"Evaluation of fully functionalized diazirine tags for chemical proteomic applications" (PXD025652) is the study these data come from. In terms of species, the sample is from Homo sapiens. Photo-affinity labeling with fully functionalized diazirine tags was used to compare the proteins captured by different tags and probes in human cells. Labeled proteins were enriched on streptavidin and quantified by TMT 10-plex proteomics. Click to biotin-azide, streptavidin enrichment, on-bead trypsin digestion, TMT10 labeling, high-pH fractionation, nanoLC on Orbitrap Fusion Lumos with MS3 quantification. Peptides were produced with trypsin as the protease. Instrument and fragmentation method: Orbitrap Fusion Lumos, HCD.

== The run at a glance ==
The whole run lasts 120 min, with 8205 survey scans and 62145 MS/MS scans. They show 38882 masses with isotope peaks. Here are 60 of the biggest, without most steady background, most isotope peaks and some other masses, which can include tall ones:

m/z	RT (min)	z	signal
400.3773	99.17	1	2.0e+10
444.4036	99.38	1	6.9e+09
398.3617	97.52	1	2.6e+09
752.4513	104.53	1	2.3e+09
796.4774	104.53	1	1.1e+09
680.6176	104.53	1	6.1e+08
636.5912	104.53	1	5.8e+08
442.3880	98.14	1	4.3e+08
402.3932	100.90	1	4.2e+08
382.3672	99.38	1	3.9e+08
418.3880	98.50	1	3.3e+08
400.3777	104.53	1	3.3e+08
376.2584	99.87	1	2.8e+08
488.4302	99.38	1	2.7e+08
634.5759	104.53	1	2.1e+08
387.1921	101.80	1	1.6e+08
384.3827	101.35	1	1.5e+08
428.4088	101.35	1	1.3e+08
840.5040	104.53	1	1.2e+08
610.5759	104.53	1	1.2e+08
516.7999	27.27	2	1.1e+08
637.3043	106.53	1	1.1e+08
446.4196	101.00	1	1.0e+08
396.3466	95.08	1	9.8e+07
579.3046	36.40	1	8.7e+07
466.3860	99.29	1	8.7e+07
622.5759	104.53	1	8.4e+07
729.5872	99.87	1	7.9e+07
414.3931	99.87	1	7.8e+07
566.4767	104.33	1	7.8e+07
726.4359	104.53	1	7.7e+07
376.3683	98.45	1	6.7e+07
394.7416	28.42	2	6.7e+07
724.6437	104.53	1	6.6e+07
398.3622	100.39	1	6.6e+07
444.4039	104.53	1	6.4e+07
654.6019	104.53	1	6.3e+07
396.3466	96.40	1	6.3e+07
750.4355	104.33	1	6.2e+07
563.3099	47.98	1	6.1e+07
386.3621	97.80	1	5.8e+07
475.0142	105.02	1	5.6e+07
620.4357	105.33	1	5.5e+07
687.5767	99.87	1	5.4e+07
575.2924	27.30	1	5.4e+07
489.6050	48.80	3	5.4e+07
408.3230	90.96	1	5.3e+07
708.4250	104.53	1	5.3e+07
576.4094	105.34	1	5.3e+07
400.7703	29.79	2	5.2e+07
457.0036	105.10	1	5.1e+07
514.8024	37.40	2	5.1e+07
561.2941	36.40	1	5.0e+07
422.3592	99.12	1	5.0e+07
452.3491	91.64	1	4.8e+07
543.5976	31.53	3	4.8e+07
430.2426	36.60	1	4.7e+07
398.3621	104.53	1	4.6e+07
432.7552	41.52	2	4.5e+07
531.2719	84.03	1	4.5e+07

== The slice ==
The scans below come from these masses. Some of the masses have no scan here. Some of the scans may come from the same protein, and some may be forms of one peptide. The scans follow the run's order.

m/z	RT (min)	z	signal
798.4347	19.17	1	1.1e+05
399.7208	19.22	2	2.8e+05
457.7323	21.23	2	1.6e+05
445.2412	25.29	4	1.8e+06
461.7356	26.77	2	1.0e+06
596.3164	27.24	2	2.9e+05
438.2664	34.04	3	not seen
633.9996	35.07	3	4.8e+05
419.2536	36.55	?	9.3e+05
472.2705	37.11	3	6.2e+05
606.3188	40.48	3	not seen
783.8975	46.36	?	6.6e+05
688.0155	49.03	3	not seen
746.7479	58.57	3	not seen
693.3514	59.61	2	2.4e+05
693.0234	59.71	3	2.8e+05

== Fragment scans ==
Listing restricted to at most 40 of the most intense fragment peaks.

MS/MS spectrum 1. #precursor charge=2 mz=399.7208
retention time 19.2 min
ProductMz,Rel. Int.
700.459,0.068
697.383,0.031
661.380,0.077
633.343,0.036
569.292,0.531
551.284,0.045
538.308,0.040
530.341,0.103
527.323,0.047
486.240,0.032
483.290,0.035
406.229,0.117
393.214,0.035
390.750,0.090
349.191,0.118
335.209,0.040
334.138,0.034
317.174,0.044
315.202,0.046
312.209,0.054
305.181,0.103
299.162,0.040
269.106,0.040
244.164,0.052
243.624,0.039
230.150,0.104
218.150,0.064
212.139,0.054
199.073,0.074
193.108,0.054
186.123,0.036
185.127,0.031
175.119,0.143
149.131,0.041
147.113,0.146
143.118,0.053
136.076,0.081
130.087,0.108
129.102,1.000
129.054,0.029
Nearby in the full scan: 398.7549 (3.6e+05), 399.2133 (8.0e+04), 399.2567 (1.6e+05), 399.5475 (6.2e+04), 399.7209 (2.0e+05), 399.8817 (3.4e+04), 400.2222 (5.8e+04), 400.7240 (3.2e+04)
Peak annotations: 147.113 -> y1 +K, 218.150 -> y2 +A, 305.181 -> y3 +S, 406.229 -> y4 +T, 569.292 -> y5 +Y, 697.383 -> y6 +K, 230.150 -> b2 +TK, 393.214 -> b3 +Y, 129.102 -> y1-18, 130.087 -> y1-17, 551.284 -> y5-18, 212.139 -> b2-18, 136.076 -> imm. Y
Shortlist:
- TKYTSAK, 99%
Protein: Histone H2B type 1-K (H2BC12, O60814) (or a close relative)

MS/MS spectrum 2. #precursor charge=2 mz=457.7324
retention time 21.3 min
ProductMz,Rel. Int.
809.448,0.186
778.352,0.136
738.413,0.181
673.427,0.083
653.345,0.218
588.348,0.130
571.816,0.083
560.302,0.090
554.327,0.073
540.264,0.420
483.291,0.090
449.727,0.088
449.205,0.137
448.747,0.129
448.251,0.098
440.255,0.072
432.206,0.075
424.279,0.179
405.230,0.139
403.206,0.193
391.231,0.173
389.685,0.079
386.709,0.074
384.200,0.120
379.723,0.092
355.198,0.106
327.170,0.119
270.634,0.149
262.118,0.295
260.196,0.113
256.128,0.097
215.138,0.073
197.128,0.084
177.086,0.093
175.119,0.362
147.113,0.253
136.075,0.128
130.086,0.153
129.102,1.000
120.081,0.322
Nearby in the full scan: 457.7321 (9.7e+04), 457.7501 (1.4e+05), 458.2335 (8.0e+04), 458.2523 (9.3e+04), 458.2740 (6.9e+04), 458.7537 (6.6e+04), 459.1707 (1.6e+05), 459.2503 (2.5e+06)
Peak annotations: 175.119 -> y1 +R, 403.206 -> y3 +NN, 540.264 -> y4 +H, 270.634 -> y4^2+, 653.345 -> y5 +I, 384.200 -> y6^2+ +N, 262.118 -> b2 +FN, 120.081 -> imm. F
Shortlist:
- FNIHNNR, 99%
Protein: Zinc finger RNA-binding protein (ZFR, Q96KR1)

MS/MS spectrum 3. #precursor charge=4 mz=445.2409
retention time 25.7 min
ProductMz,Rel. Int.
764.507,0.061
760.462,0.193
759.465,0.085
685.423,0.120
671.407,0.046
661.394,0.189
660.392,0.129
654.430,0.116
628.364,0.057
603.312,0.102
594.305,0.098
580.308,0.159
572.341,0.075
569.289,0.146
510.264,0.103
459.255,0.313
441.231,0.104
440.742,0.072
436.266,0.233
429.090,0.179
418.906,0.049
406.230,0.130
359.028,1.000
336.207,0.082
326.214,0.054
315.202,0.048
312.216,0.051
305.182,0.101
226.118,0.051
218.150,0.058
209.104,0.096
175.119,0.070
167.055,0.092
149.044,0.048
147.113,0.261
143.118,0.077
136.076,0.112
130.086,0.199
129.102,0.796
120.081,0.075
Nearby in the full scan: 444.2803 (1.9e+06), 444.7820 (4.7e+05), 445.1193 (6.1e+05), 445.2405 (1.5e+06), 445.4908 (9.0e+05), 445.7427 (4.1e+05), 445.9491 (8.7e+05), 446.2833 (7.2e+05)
Relative to scan 1, the neutral mass is about 979.51 Da heavier. Recurring here: scan 1's y1, y2, y3, y4 and y5.
Peak annotations: 147.113 -> y1 +K, 218.150 -> y2 +A, 305.182 -> y3 +S, 406.230 -> y4 +T, 569.289 -> y5 +Y, 418.906 -> y12^3+, 209.104 -> b2 +HA, 441.231 -> b9^2+, 129.102 -> y1-18, 130.086 -> y1-17, 440.742 -> prec-18^4+, 136.076 -> imm. Y
Shortlist:
- HAVSEGTKAVTKYTSAK, 99%
Protein: Histone H2B type 1-K (H2BC12, O60814) (or a close relative)
Another precursor seems to contribute: KKPTPVLLPQSK (3+, m/z 445.95): 459.255 -> y4, 572.341 -> y5, 685.423 -> y6, 764.507 -> b7

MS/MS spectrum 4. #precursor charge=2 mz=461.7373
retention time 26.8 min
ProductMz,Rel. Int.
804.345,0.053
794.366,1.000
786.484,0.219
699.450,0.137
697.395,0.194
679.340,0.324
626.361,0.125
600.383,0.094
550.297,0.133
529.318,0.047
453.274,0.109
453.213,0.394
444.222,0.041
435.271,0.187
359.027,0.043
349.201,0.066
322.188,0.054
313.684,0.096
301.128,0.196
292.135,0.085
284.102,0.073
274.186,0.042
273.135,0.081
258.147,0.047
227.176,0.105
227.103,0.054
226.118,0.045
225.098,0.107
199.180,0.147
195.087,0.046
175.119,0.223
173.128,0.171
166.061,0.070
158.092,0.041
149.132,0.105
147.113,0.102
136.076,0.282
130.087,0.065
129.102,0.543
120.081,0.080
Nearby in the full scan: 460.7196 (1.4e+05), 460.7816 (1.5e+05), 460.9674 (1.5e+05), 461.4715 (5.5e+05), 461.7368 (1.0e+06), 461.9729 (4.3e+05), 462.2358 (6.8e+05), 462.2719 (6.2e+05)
Peak annotations: 175.119 -> y1 +R, 322.188 -> y2 +F, 435.271 -> y3 +L, 550.297 -> y4 +D, 679.340 -> y5 +E, 794.366 -> y6 +D, 158.092 -> y1-17, 226.118 -> b2-18, 227.103 -> b2-17, 120.081 -> imm. F
Shortlist:
- KDEDLFR, 90%
Protein: Barrier-to-autointegration factor (BANF1, O75531)

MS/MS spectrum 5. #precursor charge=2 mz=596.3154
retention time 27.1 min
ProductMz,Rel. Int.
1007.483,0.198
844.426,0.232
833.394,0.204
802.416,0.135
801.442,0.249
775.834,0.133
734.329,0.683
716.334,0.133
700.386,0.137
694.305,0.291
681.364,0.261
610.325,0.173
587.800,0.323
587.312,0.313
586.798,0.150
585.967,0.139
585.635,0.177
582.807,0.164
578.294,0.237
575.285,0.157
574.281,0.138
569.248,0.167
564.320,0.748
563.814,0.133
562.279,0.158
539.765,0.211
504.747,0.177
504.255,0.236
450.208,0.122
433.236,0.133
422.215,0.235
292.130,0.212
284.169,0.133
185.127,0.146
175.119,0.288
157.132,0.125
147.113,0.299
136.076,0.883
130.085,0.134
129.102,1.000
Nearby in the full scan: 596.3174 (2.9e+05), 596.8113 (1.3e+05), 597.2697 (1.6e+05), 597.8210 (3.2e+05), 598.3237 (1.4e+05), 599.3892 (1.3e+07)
Peak annotations: 175.119 -> y1 +R, 610.325 -> y5, 681.364 -> y6 +A, 844.426 -> y7 +Y, 1007.483 -> y8 +Y, 504.255 -> y8^2+, 539.765 -> y9^2+ +A, 185.127 -> b2 +IA, 157.132 -> a2, 587.312 -> prec-18^2+, 587.800 -> prec-17^2+, 136.076 -> imm. Y
Shortlist:
- IAYYASKGYR, 90%
Protein: Transmembrane protein 230 (TMEM230, Q96A57)
Another precursor seems to contribute: HQGVM(ox)VGM(ox)GQKDSYVGDEAQSK (4+, m/z 596.52): 147.113 -> y1, 422.215 -> b4, 433.236 -> y4, 562.279 -> y5, 569.248 -> b5, 734.329 -> y7, 833.394 -> y8

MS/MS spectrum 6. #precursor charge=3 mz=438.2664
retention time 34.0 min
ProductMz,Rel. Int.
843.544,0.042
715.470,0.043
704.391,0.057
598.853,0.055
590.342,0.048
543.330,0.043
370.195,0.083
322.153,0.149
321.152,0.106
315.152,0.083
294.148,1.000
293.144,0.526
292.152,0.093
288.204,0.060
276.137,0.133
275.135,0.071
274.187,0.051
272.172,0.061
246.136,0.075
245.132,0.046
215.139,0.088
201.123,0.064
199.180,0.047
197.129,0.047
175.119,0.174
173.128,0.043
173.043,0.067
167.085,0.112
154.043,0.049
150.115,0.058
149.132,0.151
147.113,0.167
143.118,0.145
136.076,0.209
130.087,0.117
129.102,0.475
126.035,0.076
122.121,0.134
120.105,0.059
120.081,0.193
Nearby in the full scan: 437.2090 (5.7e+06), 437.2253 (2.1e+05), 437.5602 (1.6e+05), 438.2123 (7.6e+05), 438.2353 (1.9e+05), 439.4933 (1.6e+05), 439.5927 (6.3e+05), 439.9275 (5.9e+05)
Peak annotations: 147.113 -> y1 +K, 715.470 -> y6, 843.544 -> y7 +Q, 543.330 -> y9^2+ +EI, 129.102 -> y1-18, 130.087 -> y1-17, 598.853 -> y10-17^2+
Shortlist:
- VQEIQVVKLEK, 90%
Protein: Large ribosomal subunit protein bL19m (MRPL19, P49406)

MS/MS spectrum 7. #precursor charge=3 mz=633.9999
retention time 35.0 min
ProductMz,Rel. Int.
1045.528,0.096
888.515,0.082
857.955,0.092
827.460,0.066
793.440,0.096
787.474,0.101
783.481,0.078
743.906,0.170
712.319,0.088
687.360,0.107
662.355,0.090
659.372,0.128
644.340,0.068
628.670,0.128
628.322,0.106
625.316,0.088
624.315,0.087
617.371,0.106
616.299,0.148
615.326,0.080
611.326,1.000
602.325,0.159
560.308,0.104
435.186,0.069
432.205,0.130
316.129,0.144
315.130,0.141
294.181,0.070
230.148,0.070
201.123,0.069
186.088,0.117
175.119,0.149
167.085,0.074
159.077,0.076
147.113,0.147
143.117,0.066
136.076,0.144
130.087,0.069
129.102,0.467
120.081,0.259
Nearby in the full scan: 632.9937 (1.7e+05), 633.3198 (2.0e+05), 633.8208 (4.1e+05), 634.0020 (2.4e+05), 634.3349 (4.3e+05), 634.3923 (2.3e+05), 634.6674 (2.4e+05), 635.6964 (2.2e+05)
Peak annotations: 147.113 -> y1 +K, 687.360 -> y12^2+, 743.906 -> y13^2+ +I, 793.440 -> y14^2+ +V, 857.955 -> y15^2+ +E, 186.088 -> b2 +AN, 315.130 -> b3 +E, 129.102 -> y1-18, 130.087 -> y1-17, 628.322 -> prec-17^3+, 136.076 -> imm. Y
Shortlist:
- ANEVISKLYAVHQEGNK, 90%
Protein: T-complex protein 1 subunit theta (CCT8, P50990)

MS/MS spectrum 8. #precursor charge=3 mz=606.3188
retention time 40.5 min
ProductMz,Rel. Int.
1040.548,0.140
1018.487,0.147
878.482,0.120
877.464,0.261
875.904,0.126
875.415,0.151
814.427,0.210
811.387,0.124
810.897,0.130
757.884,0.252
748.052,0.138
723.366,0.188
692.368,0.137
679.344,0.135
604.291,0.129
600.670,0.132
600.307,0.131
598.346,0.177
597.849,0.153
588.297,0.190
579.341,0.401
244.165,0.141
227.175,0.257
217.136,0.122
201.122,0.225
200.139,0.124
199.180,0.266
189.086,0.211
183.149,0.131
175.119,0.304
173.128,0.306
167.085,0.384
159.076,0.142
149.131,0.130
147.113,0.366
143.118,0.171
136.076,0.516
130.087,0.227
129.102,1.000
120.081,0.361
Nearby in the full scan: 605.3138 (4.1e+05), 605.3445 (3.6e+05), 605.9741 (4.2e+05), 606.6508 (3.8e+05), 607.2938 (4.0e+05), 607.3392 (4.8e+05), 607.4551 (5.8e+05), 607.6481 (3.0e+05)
Peak annotations: 147.113 -> y1 +K, 877.464 -> y8, 1040.548 -> y9 +Y, 692.368 -> y12^2+ +SKQ, 757.884 -> y13^2+ +M, 814.427 -> y14^2+ +I, 189.086 -> b2 +TS, 129.102 -> y1-18, 130.087 -> y1-17, 200.139 -> y2-18, 201.122 -> y2-17, 600.307 -> prec-17^3+, 120.081 -> imm. F, 136.076 -> imm. Y
Shortlist:
- TSIMSKQYGNEVFLAK selected as M+1, 90%
Protein: T-complex protein 1 subunit theta (CCT8, P50990)

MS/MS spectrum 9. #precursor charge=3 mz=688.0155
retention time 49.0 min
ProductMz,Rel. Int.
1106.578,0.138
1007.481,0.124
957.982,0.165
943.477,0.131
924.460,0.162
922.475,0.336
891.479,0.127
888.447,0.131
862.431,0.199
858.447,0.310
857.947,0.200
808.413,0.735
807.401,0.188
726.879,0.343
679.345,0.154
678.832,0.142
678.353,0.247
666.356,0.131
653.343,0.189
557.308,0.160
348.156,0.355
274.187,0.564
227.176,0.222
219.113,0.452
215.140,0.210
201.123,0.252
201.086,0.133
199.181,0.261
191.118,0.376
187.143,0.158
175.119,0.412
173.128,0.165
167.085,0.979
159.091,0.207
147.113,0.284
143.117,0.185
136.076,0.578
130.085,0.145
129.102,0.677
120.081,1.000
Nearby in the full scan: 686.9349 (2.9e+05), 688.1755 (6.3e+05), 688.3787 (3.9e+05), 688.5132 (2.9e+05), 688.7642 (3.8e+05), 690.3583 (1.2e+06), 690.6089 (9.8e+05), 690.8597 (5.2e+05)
Peak annotations: 175.119 -> y1 +R, 274.187 -> y2 +V, 1106.578 -> y9, 653.343 -> y11^2+ +AQ, 726.879 -> y12^2+ +F, 808.413 -> y13^2+ +Y, 857.947 -> y14^2+ +V, 922.475 -> y15^2+ +E, 957.982 -> y16^2+ +A, 219.113 -> b2 +FA, 348.156 -> b3 +E, 191.118 -> a2, 201.086 -> int AE, 120.081 -> imm. F, 136.076 -> imm. Y, 858.447 -> y14^2+ 13C
Shortlist:
- FAEVYFAQSQQKVFDVR, 99%
Protein: Malectin (MLEC, Q14165)

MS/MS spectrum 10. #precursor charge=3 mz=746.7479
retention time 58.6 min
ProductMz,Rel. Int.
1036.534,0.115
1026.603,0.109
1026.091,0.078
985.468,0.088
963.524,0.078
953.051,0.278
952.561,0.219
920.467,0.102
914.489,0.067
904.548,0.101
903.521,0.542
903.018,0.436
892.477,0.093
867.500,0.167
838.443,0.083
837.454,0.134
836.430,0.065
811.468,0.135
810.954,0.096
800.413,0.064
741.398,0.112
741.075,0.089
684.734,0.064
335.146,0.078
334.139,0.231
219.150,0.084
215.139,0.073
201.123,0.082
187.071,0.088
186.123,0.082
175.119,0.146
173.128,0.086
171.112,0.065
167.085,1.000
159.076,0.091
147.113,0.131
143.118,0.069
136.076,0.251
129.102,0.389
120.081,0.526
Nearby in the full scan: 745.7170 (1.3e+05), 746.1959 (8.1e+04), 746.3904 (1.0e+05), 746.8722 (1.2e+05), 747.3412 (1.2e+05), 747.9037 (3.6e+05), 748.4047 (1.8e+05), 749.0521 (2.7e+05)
Peak annotations: 147.113 -> y1 +K, 837.454 -> y7, 810.954 -> y14^2+, 867.500 -> y15^2+ +I, 903.018 -> y16^2+ +A, 952.561 -> y17^2+ +V, 1026.091 -> y18^2+ +F, 187.071 -> b2 +DA, 334.139 -> b3 +F, 953.051 -> b17^2+, 129.102 -> y1-18, 159.076 -> a2, 120.081 -> imm. F, 903.521 -> y16^2+ 13C
Shortlist:
- DAFVAIVQSVKNKPLFFADK selected as M+1, 90%

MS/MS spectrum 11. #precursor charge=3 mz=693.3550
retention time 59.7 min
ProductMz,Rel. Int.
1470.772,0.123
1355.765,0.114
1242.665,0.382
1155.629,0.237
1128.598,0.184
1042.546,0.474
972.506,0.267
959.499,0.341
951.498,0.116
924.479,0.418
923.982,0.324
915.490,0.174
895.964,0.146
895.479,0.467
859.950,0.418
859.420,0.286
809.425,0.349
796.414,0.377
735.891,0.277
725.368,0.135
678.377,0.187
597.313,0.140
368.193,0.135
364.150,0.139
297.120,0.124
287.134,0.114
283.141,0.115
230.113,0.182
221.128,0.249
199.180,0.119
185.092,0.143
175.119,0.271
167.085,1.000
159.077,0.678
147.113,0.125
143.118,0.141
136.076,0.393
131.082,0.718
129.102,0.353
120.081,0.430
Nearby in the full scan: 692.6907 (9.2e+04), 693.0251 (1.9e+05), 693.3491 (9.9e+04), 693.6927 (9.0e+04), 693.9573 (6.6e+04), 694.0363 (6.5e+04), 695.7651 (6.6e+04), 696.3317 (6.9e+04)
Peak annotations: 175.119 -> y1 +R, 597.313 -> y4 +KMY, 725.368 -> y5 +Q, 796.414 -> y6 +A, 895.479 -> y7 +V, 1042.546 -> y8 +F, 1155.629 -> y9 +L, 1242.665 -> y10 +S, 1355.765 -> y11 +L, 678.377 -> y11^2+, 1470.772 -> y12 +D, 735.891 -> y12^2+, 809.425 -> y13^2+ +F, 859.950 -> y14^2+ +T, 923.982 -> y16^2+ +GA, 959.499 -> y17^2+ +A, 159.077 -> b2 +SA, 230.113 -> b3 +A, 287.134 -> b4 +G, 131.082 -> a2, 364.150 -> int TFD, 120.081 -> imm. F, 136.076 -> imm. Y, 924.479 -> y16^2+ 13C
Shortlist:
- SAAGATFDLSLFVAQKMYR selected as M+2, 99%
Protein: Mitochondrial import receptor subunit TOM22 homolog (TOMM22, Q9NS69)

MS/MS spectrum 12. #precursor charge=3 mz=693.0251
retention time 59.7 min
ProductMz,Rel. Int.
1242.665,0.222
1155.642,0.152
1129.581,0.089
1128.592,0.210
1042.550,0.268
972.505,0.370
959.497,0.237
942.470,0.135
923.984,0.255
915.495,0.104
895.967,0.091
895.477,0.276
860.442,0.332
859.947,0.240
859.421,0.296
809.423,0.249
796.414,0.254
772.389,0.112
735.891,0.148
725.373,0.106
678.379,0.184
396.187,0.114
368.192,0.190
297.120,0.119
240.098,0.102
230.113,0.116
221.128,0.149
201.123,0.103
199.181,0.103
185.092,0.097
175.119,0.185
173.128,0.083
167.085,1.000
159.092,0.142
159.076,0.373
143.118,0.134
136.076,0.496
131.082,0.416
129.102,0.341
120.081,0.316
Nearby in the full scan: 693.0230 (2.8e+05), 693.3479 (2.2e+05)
Peak annotations: 175.119 -> y1 +R, 725.373 -> y5, 796.414 -> y6 +A, 895.477 -> y7 +V, 1042.550 -> y8 +F, 1155.642 -> y9 +L, 1242.665 -> y10 +S, 678.379 -> y11^2+ +L, 735.891 -> y12^2+ +D, 809.423 -> y13^2+ +F, 859.947 -> y14^2+ +T, 923.984 -> y16^2+ +GA, 959.497 -> y17^2+ +A, 159.076 -> b2 +SA, 230.113 -> b3 +A, 942.470 -> b18-18^2+, 131.082 -> a2, 173.128 -> int LS-28, 201.123 -> int LS, 120.081 -> imm. F, 136.076 -> imm. Y, 860.442 -> y14^2+ 13C
Shortlist:
- SAAGATFDLSLFVAQKMYR selected as M+1, 99%
Protein: Mitochondrial import receptor subunit TOM22 homolog (TOMM22, Q9NS69)

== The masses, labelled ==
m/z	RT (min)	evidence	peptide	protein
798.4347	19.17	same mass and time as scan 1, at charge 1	TKYTSAK	H2BC12 (or a close relative)
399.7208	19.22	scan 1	TKYTSAK	H2BC12 (or a close relative)
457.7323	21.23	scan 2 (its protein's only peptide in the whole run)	FNIHNNR	ZFR (rests on one peptide)
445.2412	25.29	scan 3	HAVSEGTKAVTKYTSAK	H2BC12 (or a close relative)
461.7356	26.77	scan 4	KDEDLFR	BANF1
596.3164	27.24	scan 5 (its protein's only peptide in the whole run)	IAYYASKGYR	TMEM230 (rests on one peptide)
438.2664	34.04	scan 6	VQEIQVVKLEK	MRPL19
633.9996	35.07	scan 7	ANEVISKLYAVHQEGNK	CCT8
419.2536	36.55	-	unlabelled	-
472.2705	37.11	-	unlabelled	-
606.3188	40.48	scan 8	TSIMSKQYGNEVFLAK selected as M+1	CCT8
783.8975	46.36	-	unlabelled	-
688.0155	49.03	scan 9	FAEVYFAQSQQKVFDVR	MLEC
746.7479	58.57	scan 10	DAFVAIVQSVKNKPLFFADK selected as M+1	-
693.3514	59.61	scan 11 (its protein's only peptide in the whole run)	SAAGATFDLSLFVAQKMYR selected as M+2	TOMM22 (rests on one peptide)
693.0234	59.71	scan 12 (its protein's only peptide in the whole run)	SAAGATFDLSLFVAQKMYR selected as M+1	TOMM22 (rests on one peptide)

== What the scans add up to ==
- Scans 1 and 3: 2 peptides of Histone H2B type 1-K (H2BC12, O60814). These scans cover residues 110-126 of its 126 residues. Each could also come from a close relative.
- Scans 7 and 8: 2 peptides of T-complex protein 1 subunit theta (CCT8, P50990). These scans cover residues 166-181 and 460-476 of its 548 residues.